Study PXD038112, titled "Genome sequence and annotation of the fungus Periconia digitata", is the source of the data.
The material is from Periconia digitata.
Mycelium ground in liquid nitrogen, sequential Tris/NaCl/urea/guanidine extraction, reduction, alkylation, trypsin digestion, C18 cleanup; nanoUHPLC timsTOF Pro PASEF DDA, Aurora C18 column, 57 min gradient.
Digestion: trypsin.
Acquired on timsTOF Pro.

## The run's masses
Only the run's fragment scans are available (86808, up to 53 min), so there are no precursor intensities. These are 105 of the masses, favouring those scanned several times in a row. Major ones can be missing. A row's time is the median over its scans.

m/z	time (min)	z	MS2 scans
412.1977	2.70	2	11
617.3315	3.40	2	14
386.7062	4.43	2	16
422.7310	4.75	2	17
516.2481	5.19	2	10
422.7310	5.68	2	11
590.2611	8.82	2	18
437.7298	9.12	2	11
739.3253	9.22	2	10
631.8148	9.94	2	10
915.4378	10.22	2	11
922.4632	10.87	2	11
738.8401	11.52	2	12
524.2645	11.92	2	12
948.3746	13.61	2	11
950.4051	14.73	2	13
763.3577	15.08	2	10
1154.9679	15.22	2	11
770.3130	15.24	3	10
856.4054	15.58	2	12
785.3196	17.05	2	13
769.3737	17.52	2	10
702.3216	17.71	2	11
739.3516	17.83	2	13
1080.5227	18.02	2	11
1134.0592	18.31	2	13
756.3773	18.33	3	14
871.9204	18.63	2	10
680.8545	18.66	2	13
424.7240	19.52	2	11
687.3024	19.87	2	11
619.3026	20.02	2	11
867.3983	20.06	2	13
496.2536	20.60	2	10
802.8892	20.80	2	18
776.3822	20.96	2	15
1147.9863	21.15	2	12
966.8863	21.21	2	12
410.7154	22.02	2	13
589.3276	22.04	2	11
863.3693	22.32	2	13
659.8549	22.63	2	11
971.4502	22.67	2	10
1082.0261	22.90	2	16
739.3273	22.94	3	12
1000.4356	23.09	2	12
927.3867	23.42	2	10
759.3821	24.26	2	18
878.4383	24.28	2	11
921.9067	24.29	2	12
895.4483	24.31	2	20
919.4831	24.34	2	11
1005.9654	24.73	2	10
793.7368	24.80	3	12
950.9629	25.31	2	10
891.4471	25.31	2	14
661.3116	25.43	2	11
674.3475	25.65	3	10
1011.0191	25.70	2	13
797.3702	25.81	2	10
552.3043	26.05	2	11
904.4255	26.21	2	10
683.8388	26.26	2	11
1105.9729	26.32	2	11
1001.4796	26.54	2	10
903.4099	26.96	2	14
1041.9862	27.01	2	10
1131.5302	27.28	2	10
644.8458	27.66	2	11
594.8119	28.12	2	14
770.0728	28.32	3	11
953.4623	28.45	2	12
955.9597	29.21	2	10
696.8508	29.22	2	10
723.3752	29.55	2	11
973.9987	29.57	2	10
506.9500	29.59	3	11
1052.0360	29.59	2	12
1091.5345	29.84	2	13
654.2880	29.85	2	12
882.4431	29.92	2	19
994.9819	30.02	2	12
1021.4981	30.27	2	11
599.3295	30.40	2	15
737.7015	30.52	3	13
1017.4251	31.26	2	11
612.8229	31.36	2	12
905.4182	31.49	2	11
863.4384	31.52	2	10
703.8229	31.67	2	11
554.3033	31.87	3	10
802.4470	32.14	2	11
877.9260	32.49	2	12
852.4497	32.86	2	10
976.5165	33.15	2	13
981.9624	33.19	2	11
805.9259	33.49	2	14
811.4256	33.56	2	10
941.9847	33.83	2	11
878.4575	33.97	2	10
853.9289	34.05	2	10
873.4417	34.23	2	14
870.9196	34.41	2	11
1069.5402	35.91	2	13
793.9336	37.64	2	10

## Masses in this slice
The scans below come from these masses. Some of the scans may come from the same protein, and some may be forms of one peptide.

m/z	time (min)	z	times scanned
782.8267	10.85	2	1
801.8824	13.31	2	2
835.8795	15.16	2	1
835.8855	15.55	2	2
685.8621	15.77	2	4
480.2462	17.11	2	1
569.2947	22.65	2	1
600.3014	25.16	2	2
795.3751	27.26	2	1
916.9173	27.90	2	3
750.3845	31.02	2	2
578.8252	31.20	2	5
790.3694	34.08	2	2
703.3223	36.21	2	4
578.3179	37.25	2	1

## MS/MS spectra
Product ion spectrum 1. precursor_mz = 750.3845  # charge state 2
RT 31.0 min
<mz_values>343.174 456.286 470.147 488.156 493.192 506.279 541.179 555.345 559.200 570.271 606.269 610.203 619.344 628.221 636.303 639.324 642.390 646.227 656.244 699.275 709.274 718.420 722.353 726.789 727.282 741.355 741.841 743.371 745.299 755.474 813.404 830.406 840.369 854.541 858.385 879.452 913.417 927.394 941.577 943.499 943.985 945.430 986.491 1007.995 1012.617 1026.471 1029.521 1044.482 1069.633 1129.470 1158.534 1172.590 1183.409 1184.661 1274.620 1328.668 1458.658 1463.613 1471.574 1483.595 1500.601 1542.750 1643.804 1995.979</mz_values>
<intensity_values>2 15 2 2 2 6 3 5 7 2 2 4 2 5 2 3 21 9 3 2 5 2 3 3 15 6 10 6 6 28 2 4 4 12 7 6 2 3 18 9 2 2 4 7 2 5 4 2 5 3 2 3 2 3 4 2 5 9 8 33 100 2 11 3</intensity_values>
Assigned peaks: 456.286 y_4; 470.147 b_5-H2O; 488.156 b_5; 541.179 b_6-H2O; 559.200 b_6; 628.221 b_7-H2O; 642.390 y_6; 646.227 b_7; 727.282 b_8-H2O; 745.299 b_8; 755.474 y_7; 840.369 b_9-H2O; 854.541 y_8; 858.385 b_9; 927.394 b_10-H2O; 941.577 y_9; 945.430 b_10; 1012.617 y_10; 1026.471 b_11-H2O; 1044.482 b_11; 1069.633 y_11; 1184.661 y_12
Peptide candidates: {"EADDGASVISVPLAR": "very high, 99%"}

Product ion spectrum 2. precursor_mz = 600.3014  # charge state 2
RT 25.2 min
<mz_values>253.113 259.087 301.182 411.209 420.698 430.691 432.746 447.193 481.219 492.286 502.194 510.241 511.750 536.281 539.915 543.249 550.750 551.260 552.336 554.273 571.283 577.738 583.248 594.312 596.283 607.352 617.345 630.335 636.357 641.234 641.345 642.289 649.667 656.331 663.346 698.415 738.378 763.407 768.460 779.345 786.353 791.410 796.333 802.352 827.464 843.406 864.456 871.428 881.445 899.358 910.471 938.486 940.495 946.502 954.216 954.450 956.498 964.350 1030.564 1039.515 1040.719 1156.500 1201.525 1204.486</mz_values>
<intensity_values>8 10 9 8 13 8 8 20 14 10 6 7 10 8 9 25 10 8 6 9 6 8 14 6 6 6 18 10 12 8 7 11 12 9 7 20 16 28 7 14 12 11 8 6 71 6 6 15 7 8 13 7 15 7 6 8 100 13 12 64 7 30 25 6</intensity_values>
Assigned peaks: 301.182 y_3; 502.194 b_4; 583.248 b_5-H2O; 698.415 y_7; 786.353 b_7; 827.464 y_8; 938.486 y_9-H2O; 956.498 y_9
Peptide candidates: {"GWEEVNALPGK": "very high, 98%"}

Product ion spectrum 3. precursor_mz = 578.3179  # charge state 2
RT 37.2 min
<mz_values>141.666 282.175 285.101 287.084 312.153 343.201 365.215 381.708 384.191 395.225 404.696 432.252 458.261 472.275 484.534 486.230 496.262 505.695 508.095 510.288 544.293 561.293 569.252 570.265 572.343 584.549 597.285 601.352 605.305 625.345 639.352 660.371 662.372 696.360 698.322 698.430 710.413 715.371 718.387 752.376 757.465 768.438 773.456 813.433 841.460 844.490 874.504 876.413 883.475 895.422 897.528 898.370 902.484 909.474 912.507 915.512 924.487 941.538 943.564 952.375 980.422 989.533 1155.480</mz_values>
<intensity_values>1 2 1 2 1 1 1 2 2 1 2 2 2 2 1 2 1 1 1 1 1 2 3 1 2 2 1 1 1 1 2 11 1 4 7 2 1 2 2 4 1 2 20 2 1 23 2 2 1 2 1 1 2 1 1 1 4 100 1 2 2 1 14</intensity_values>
Assigned peaks: 312.153 b_3; 432.252 y_3; 510.288 internal PAIVE; 561.293 y_4; 660.371 y_5; 773.456 y_6; 844.490 y_7; 941.538 y_8
Peptide candidates: {"DVPAIVEWVK": "very high, 99%"}

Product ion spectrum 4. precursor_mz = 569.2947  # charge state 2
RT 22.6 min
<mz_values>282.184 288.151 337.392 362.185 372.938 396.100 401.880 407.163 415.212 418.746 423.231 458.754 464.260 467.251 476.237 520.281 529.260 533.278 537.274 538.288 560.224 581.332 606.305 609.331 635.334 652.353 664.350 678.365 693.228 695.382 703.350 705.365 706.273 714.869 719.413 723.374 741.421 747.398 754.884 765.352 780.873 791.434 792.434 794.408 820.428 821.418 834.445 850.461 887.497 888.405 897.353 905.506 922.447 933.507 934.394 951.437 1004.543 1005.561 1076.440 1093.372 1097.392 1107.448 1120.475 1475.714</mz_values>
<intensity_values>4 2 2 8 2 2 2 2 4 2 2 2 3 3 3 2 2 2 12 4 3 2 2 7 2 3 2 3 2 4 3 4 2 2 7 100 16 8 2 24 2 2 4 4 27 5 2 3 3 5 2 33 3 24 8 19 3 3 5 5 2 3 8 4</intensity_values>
Assigned peaks: 288.151 b_3; 362.185 b_7²⁺; 415.212 y_4; 423.231 internal TIHA; 458.754 b_9-NH3²⁺; 467.251 y_9-H2O²⁺; 476.237 y_9²⁺; 520.281 b_5-H2O; 529.260 y_5; 538.288 b_5; 581.332 a_6; 609.331 b_6; 695.382 a_7; 705.365 b_7-H2O; 723.374 b_7; 792.434 a_8; 820.428 b_8; 905.506 a_9; 933.507 b_9; 1004.543 b_10
Peptide candidates: {"SVTIHANPLAD": "very high, 99%"}

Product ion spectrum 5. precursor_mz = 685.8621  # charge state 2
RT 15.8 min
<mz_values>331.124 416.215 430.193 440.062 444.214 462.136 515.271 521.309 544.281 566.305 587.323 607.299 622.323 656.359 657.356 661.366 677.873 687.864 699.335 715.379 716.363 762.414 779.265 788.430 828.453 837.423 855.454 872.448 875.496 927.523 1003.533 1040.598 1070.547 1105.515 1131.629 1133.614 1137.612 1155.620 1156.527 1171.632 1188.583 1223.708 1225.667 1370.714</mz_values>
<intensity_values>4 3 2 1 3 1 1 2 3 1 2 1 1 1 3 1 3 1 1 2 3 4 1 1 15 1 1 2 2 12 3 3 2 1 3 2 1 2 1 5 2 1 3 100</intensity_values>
Assigned peaks: 331.124 b_4; 416.215 a_5; 444.214 b_5; 656.359 b_7; 715.379 y_6; 828.453 y_7; 927.523 y_8; 1040.598 y_9; 1070.547 b_10; 1137.612 y_10-H2O; 1155.620 y_10
Peptide candidates: {"SGADIVIEERPGK": "very high, 99%"}

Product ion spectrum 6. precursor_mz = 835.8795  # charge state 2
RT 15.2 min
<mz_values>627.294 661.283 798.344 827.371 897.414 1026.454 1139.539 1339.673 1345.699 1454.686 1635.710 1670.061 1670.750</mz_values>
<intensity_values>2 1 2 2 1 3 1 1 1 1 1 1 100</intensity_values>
Assigned peaks: 627.294 b_6-H2O; 661.283 y_6; 798.344 y_7; 827.371 parent-NH3²⁺; 897.414 y_8; 1026.454 y_9; 1139.539 y_10; 1454.686 y_13; 1670.750 parent
Peptide candidates: {"DTDVTIEVHNGEGER": "high, 90%"}

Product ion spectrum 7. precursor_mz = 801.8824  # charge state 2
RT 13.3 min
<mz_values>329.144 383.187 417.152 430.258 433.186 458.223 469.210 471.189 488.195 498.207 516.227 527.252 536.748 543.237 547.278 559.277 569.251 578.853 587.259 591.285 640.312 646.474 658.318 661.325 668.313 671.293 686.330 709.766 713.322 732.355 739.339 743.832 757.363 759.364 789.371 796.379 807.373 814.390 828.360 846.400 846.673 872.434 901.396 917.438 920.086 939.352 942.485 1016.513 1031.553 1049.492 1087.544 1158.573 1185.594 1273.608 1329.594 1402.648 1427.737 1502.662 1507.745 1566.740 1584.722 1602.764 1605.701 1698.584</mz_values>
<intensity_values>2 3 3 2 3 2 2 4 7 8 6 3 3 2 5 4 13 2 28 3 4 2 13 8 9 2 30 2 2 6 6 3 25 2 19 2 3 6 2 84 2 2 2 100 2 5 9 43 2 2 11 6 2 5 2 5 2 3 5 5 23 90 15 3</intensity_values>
Assigned peaks: 498.207 b_5-H2O; 516.227 b_5; 547.278 y_5; 569.251 b_6-H2O; 587.259 b_6; 661.325 y_6; 668.313 b_7-H2O; 686.330 b_7; 732.355 y_7; 743.832 y_16-NH3²⁺; 757.363 b_8; 789.371 y_8; 796.379 b_9-H2O; 814.390 b_9; 846.400 y_9; 917.438 y_10; 1016.513 y_11; 1087.544 y_12; 1158.573 y_13; 1273.608 y_14; 1329.594 b_15; 1402.648 y_15; 1602.764 parent
Peptide candidates: {"VTEDAAVAGGANGESVR": "very high, 99%"}

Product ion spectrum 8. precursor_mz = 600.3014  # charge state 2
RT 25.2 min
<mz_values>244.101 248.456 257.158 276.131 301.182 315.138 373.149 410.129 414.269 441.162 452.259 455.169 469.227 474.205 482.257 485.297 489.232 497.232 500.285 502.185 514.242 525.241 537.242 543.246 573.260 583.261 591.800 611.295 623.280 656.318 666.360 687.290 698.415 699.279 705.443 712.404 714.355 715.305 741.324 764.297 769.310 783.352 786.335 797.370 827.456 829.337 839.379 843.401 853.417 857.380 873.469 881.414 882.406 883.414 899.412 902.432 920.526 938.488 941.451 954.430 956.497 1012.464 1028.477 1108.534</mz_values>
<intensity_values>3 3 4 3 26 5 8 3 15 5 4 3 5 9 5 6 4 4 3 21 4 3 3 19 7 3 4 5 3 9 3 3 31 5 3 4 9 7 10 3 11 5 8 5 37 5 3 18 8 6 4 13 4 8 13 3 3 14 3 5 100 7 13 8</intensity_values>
Same precursor as scan 2 and at about the same time. Recurring here: scan 2's b_4, b_7, y_3, y_7, y_8 and y_9.
Assigned peaks: 301.182 y_3; 373.149 b_3; 414.269 y_4; 485.297 y_5; 502.185 b_4; 591.800 parent-NH3²⁺; 698.415 y_7; 715.305 b_6; 769.310 b_7-NH3; 786.335 b_7; 827.456 y_8; 881.414 b_8-H2O; 882.406 b_8-NH3; 899.412 b_8; 938.488 y_9-H2O; 956.497 y_9
Peptide candidates: {"GWEEVNALPGK": "very high, 99%"}

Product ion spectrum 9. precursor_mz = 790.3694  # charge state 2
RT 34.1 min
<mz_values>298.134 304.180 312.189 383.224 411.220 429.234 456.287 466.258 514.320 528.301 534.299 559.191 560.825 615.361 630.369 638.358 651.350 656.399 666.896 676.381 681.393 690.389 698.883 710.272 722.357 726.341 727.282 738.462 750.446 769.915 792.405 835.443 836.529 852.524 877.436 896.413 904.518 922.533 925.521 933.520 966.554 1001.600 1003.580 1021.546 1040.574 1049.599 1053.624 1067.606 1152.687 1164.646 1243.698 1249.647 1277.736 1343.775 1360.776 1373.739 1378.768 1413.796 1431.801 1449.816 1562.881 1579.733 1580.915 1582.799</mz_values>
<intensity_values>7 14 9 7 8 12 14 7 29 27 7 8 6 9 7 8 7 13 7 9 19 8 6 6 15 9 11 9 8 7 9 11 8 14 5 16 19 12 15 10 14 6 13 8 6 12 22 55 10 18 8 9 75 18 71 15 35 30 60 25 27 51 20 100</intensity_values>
Relative to scan 1, this peptide measures about 79.97 Da heavier. Shared peaks include that scan's b_6 and y_4. Moved by the same mass: that scan's y_6 to 722.357, y_7 to 835.443, y_9 to 1021.546.
Assigned peaks: 456.287 y_4; 559.191 b_6; 722.357 y_6; 727.282 b_8-H2O; 835.443 y_7; 836.529 y_8-H3PO4; 1021.546 y_9; 1579.733 parent
Peptide candidates: {"EADDGASVIS[Phospho]VPLAR": "moderate, 75%"}

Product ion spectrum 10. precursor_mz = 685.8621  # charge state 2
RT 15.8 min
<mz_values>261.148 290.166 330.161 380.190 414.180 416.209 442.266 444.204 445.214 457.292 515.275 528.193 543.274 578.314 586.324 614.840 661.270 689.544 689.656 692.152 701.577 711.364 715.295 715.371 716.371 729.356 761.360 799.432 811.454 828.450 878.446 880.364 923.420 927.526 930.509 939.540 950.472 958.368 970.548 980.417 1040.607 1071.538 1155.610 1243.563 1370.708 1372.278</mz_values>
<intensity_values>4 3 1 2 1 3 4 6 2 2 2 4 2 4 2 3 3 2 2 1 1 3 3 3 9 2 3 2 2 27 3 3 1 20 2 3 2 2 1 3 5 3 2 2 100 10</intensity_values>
Same precursor as scan 5 and at about the same time. Shared peaks include that scan's b_5, y_6, y_7, y_8, y_9 and y_10.
Assigned peaks: 416.209 a_5; 444.204 b_5; 457.292 y_4; 543.274 b_6; 578.314 y_10²⁺; 586.324 y_5; 715.371 y_6; 828.450 y_7; 927.526 y_8; 1040.607 y_9; 1155.610 y_10
Peptide candidates: {"SGADIVIEERPGK": "very high, 99%"}

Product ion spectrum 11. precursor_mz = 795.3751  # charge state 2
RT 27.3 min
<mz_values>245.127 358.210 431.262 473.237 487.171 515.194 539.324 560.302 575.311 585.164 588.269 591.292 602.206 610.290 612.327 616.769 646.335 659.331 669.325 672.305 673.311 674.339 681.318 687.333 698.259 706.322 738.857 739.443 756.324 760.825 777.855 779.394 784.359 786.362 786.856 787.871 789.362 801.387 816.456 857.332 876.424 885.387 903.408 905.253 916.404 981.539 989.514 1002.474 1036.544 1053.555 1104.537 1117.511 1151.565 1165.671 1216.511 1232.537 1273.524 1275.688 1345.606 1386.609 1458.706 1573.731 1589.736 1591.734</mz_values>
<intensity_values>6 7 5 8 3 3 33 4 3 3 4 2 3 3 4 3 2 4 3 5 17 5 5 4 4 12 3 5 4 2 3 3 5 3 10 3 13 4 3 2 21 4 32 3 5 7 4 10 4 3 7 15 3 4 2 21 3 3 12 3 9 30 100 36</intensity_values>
Assigned peaks: 245.127 b_2; 358.210 b_3; 431.262 y_4; 473.237 b_4; 560.302 y_5; 588.269 b_5; 616.769 y_11²⁺; 669.325 b_6-H2O; 673.311 y_12²⁺; 674.339 y_6; 687.333 b_6; 784.359 b_7-NH3; 786.362 parent-H2O²⁺; 786.856 parent-NH3²⁺; 789.362 y_7; 801.387 b_7; 885.387 y_8-H2O; 903.408 y_8; 916.404 b_8; 1002.474 y_9; 1117.511 y_10; 1232.537 y_11; 1273.524 b_11; 1345.606 y_12; 1386.609 b_12; 1458.706 y_13; 1589.736 parent
Peptide candidates: {"MLIDDVNDNENIGK": "very high, 99%"}
Probably co-isolated: DNQEDLGLDSDEIK, charge 2, m/z 795.85; its peaks: 487.171 b_4; 591.292 y_5; 706.322 y_6; 876.424 y_8; 989.514 y_9; 1104.537 y_10

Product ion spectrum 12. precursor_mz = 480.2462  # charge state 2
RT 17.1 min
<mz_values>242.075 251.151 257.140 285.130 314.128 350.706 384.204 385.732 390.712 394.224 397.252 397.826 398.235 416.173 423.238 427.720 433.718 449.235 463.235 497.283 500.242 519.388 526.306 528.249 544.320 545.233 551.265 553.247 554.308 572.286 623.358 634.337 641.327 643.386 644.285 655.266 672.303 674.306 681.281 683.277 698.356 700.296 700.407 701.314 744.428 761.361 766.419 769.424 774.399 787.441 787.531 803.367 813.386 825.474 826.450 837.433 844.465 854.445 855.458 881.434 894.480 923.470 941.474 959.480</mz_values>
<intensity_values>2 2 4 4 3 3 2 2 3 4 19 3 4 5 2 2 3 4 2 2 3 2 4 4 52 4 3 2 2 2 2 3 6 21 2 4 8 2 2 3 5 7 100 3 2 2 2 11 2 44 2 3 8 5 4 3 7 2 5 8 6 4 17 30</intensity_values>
Assigned peaks: 242.075 b_3-H2O; 285.130 internal FH; 350.706 y_6²⁺; 394.224 y_7²⁺; 397.252 y_3; 416.173 b_5; 497.283 internal VFHL; 526.306 y_4-H2O; 544.320 y_4; 545.233 b_6-H2O; 643.386 y_5; 672.303 a_7; 700.296 b_7; 700.407 y_6; 769.424 y_7-H2O; 787.441 y_7; 813.386 b_8; 826.450 y_8-H2O; 844.465 y_8; 959.480 parent
Peptide candidates: {"DGSGVFHLK": "very high, 99%"}

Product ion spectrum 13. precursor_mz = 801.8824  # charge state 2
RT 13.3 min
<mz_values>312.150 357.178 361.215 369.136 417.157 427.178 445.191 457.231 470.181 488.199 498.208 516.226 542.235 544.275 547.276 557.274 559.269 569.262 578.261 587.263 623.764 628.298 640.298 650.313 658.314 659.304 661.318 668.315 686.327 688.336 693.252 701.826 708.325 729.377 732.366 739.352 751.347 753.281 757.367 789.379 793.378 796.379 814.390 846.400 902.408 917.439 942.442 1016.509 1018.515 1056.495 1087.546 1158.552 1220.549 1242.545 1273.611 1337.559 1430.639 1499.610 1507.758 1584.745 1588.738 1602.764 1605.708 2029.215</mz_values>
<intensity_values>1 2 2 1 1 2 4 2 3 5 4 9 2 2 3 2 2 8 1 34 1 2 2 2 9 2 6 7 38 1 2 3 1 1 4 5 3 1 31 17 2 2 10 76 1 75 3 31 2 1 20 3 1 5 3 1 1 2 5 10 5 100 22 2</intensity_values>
Same precursor as scan 7 and at about the same time. Recurring here: scan 7's y_6, y_7, y_8, y_9, y_10, y_11, y_12 and y_14.
Assigned peaks: 312.150 b_3-H2O; 361.215 y_3; 417.157 internal TEDA; 427.178 b_4-H2O; 445.191 b_4; 498.208 b_5-H2O; 516.226 b_5; 544.275 y_12²⁺; 547.276 y_5; 559.269 a_6; 569.262 b_6-H2O; 587.263 b_6; 628.298 y_14-H2O²⁺; 661.318 y_6; 668.315 b_7-H2O; 686.327 b_7; 701.826 y_15²⁺; 729.377 a_8; 732.366 y_7; 739.352 b_8-H2O; 757.367 b_8; 789.379 y_8; 793.378 parent-NH3²⁺; 796.379 b_9-H2O; 814.390 b_9; 846.400 y_9; 917.439 y_10; 942.442 b_11; 1016.509 y_11; 1056.495 b_12; 1087.546 y_12; 1242.545 b_14; 1273.611 y_14; 1602.764 parent
Peptide candidates: {"VTEDAAVAGGANGESVR": "very high, 99%"}

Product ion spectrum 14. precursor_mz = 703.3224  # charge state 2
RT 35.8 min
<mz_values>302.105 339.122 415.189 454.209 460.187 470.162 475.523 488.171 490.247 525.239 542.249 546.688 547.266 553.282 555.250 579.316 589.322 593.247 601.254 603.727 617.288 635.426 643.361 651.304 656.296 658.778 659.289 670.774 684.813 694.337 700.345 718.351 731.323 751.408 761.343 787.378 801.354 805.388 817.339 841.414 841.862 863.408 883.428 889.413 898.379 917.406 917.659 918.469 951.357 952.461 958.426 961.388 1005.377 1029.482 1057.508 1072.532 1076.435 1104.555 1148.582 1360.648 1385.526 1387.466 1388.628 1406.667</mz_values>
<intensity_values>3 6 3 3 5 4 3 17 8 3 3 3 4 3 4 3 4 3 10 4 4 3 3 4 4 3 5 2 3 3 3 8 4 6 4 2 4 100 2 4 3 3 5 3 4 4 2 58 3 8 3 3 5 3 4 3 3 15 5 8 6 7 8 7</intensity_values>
Assigned peaks: 470.162 b_4-H2O; 488.171 b_4; 490.247 y_4; 589.322 y_5; 601.254 b_5; 617.288 y_10²⁺; 700.345 y_6-H2O; 718.351 y_6; 787.378 y_7-H2O; 805.388 y_7; 817.339 b_7; 898.379 b_8-H2O; 918.469 y_8; 1029.482 b_9; 1104.555 y_9
Peptide candidates: {"DGEWISEVIDDK": "very high, 99%"}

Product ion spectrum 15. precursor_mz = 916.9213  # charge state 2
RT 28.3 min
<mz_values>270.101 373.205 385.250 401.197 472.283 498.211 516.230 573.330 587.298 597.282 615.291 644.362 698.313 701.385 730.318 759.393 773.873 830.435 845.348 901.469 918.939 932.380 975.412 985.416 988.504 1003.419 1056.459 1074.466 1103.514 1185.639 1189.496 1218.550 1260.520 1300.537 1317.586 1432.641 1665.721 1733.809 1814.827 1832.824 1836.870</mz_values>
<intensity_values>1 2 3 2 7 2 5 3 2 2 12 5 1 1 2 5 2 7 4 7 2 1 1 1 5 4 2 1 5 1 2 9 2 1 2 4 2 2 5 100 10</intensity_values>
Assigned peaks: 270.101 b_3-H2O; 373.205 a_4; 385.250 y_3; 401.197 b_4; 472.283 y_4; 498.211 b_5-H2O; 516.230 b_5; 573.330 y_5; 587.298 a_6; 597.282 b_6-H2O; 615.291 b_6; 644.362 y_6; 730.318 b_7; 759.393 y_7; 830.435 y_8; 845.348 b_8; 901.469 y_9; 932.380 b_9; 975.412 a_10; 985.416 b_10-H2O; 988.504 y_10; 1003.419 b_10; 1056.459 b_11-H2O; 1074.466 b_11; 1103.514 y_11; 1189.496 b_12; 1218.550 y_12; 1260.520 b_13; 1432.641 y_14
Peptide candidates: {"GTELDVDDSAADATSPLR": "very high, 99%"}

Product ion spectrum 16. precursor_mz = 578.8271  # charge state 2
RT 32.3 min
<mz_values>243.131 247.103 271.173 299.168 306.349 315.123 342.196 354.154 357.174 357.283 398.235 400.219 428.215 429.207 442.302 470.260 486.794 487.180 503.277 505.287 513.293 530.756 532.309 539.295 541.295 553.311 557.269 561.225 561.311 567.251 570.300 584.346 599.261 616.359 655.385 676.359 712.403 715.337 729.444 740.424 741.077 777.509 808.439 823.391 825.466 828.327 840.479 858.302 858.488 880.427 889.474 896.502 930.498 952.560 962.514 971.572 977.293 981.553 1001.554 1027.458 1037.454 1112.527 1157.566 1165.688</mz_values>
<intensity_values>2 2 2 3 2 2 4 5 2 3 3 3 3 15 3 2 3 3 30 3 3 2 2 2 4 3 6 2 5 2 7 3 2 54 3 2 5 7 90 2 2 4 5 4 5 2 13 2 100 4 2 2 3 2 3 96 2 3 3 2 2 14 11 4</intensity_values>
Assigned peaks: 243.131 internal LE; 271.173 a_3; 299.168 b_3; 357.174 internal LDQ; 400.219 a_4; 428.215 b_4; 470.260 internal ILDQ; 503.277 y_4; 541.295 b_5; 616.359 y_5; 729.444 y_6; 840.479 y_7-H2O; 858.488 y_7; 880.427 b_8-NH3; 971.572 y_8
Peptide candidates: {"GQLEILDQLK": "very high, 99%"}

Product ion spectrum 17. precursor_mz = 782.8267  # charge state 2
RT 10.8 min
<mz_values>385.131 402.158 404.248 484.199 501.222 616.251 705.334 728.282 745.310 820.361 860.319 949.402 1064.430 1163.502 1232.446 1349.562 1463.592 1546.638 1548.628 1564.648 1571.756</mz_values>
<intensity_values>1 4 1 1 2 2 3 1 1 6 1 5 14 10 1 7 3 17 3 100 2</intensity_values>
Assigned peaks: 385.131 b_4-NH3; 402.158 b_4; 404.248 y_4; 484.199 b_5-NH3; 501.222 b_5; 616.251 b_6; 705.334 y_7; 820.361 y_8; 860.319 b_8; 949.402 y_9; 1064.430 y_10; 1163.502 y_11; 1232.446 b_12; 1349.562 y_13; 1463.592 y_14; 1564.648 parent
Peptide candidates: {"TNGEVDEDGDEAVSK": "very high, 99%"}

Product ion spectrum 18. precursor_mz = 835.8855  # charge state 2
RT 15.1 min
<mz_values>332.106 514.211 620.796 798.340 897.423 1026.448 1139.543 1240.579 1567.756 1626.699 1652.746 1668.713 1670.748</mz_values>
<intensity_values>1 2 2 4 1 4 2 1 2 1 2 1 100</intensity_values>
Same precursor as scan 6 and at about the same time. Recurring here: that scan's y_7, y_8, y_9 and y_10.
Assigned peaks: 332.106 b_3; 514.211 b_5-H2O; 620.796 y_11²⁺; 798.340 y_7; 897.423 y_8; 1026.448 y_9; 1139.543 y_10; 1240.579 y_11; 1670.748 parent
Peptide candidates: {"DTDVTIEVHNGEGER": "high, 90%"}

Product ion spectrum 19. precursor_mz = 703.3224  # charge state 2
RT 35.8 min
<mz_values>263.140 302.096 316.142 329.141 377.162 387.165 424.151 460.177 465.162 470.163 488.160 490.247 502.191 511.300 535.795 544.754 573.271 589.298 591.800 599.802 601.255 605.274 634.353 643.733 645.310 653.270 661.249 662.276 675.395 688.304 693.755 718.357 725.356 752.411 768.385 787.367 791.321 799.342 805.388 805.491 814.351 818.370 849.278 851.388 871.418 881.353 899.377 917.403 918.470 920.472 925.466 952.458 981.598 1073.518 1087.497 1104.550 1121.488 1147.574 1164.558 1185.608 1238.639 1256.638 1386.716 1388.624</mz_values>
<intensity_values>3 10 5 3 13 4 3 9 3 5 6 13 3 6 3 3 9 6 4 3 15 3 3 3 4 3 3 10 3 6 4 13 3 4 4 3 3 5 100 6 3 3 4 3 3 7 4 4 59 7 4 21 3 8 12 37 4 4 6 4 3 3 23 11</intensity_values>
Same precursor as scan 14 and at about the same time. Shared peaks include that scan's b_5, y_4, y_6, y_7, y_8 and y_9.
Assigned peaks: 302.096 b_3; 377.162 y_3; 470.163 b_4-H2O; 490.247 y_4; 601.255 b_5; 718.357 y_6; 805.388 y_7; 918.470 y_8; 1104.550 y_9
Peptide candidates: {"DGEWISEVIDDK": "very high, 99%"}

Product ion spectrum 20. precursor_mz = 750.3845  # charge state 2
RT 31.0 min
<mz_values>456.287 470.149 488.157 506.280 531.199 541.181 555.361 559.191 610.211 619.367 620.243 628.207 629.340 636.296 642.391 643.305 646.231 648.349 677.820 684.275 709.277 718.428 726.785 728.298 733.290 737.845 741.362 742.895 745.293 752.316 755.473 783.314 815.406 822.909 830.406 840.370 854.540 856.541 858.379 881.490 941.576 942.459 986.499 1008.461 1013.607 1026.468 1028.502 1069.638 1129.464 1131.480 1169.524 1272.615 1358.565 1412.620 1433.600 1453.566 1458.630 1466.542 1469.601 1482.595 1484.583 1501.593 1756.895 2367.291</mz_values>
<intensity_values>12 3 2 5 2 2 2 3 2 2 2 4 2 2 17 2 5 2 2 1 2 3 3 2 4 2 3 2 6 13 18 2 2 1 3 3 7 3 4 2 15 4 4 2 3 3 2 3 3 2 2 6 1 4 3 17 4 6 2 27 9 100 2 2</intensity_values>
Same precursor as scan 1 and at about the same time. Shared peaks include that scan's b_8, b_9, y_4, y_6, y_7, y_8, y_9 and y_11.
Assigned peaks: 456.287 y_4; 470.149 b_5-H2O; 488.157 b_5; 531.199 a_6; 541.181 b_6-H2O; 555.361 y_5; 559.191 b_6; 628.207 b_7-H2O; 642.391 y_6; 646.231 b_7; 745.293 b_8; 755.473 y_7; 840.370 b_9-H2O; 854.540 y_8; 858.379 b_9; 941.576 y_9; 1026.468 b_11-H2O; 1069.638 y_11
Peptide candidates: {"EADDGASVISVPLAR": "very high, 99%"}
Probably co-isolated: EDLDFYVIPPHR, charge 2, m/z 750.87; its peaks: 506.280 y_4; 619.367 y_5; 718.428 y_6; 783.314 b_6; 881.490 y_7

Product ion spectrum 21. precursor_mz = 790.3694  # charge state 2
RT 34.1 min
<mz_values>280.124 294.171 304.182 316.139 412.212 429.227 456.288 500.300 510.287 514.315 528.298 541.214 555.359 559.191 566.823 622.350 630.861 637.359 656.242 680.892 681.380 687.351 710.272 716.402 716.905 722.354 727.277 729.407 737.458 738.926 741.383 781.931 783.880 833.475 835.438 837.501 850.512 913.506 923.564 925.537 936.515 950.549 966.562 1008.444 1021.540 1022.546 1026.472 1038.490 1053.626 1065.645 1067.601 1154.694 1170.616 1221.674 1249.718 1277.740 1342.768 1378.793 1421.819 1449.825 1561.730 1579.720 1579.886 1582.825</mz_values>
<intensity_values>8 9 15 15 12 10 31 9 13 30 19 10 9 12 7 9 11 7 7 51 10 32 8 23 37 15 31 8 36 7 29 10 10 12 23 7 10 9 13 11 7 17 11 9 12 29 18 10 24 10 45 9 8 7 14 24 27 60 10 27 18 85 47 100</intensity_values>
Against scan 1, this peptide measures about 79.97 Da heavier. Recurring here: that scan's b_6 and y_4. Shifted by that mass: scan 1's y_6 to 722.354, y_7 to 835.438, y_9 to 1021.540.
Assigned peaks: 456.288 y_4; 555.359 y_5; 559.191 b_6; 722.354 y_6; 727.277 b_8-H2O; 737.458 y_7-H3PO4; 741.383 parent-H3PO4²⁺; 835.438 y_7; 923.564 y_9-H3PO4; 1021.540 y_9; 1026.472 b_11-H3PO4; 1579.720 parent
Peptide candidates: {"EADDGASVIS[Phospho]VPLAR": "high, 90%"}

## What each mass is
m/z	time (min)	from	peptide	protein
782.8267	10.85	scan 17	TNGEVDEDGDEAVSK	Alb1-domain-containing protein (A0A9W4UT86)
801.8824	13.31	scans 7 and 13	VTEDAAVAGGANGESVR	MRI1
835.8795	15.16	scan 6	DTDVTIEVHNGEGER	Calpain catalytic domain-containing protein (A0A9W4XP70)
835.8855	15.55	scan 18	DTDVTIEVHNGEGER	Calpain catalytic domain-containing protein (A0A9W4XP70)
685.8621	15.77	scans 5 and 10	SGADIVIEERPGK	MRI1
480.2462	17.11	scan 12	DGSGVFHLK	MRI1
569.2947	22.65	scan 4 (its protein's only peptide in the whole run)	SVTIHANPLAD	Peptidyl-prolyl cis-trans isomerase (A0A9W4U162) (rests on one peptide)
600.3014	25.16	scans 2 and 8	GWEEVNALPGK	Alb1-domain-containing protein (A0A9W4UT86)
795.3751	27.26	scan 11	MLIDDVNDNENIGK	MRI1
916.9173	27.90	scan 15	GTELDVDDSAADATSPLR	Calpain catalytic domain-containing protein (A0A9W4XP70)
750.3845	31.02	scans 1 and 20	EADDGASVISVPLAR	Calpain catalytic domain-containing protein (A0A9W4XP70)
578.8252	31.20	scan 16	GQLEILDQLK	MRI1
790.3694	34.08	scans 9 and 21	EADDGASVIS[Phospho]VPLAR	Calpain catalytic domain-containing protein (A0A9W4XP70)
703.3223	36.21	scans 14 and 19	DGEWISEVIDDK	Calpain catalytic domain-containing protein (A0A9W4XP70)
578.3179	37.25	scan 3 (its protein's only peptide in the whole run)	DVPAIVEWVK	Methyltransferase domain-containing protein (A0A9W4U9W6) (rests on one peptide)

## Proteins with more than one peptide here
- Scans 1, 6, 14, 15, 18, 19, 20 and 21: 4 peptides of Calpain catalytic domain-containing protein (PDIGIT_LOCUS5262, A0A9W4XP70). These scans cover residues 224-235, 951-965, 978-992 and 994-1011 of its 1049 residues. Scan 9 may belong here too.
- Scans 2, 8 and 17: 2 peptides of Alb1-domain-containing protein (PDIGIT_LOCUS14259, A0A9W4UT86). These scans cover residues 116-126 and 133-147 of its 198 residues.
- Scans 5, 7, 10, 11, 12, 13 and 16: 5 peptides of Methylthioribose-1-phosphate isomerase (MRI1, A0A9W4URF0). These scans cover residues 11-20, 106-122, 132-145, 296-308 and 366-374 of its 392 residues.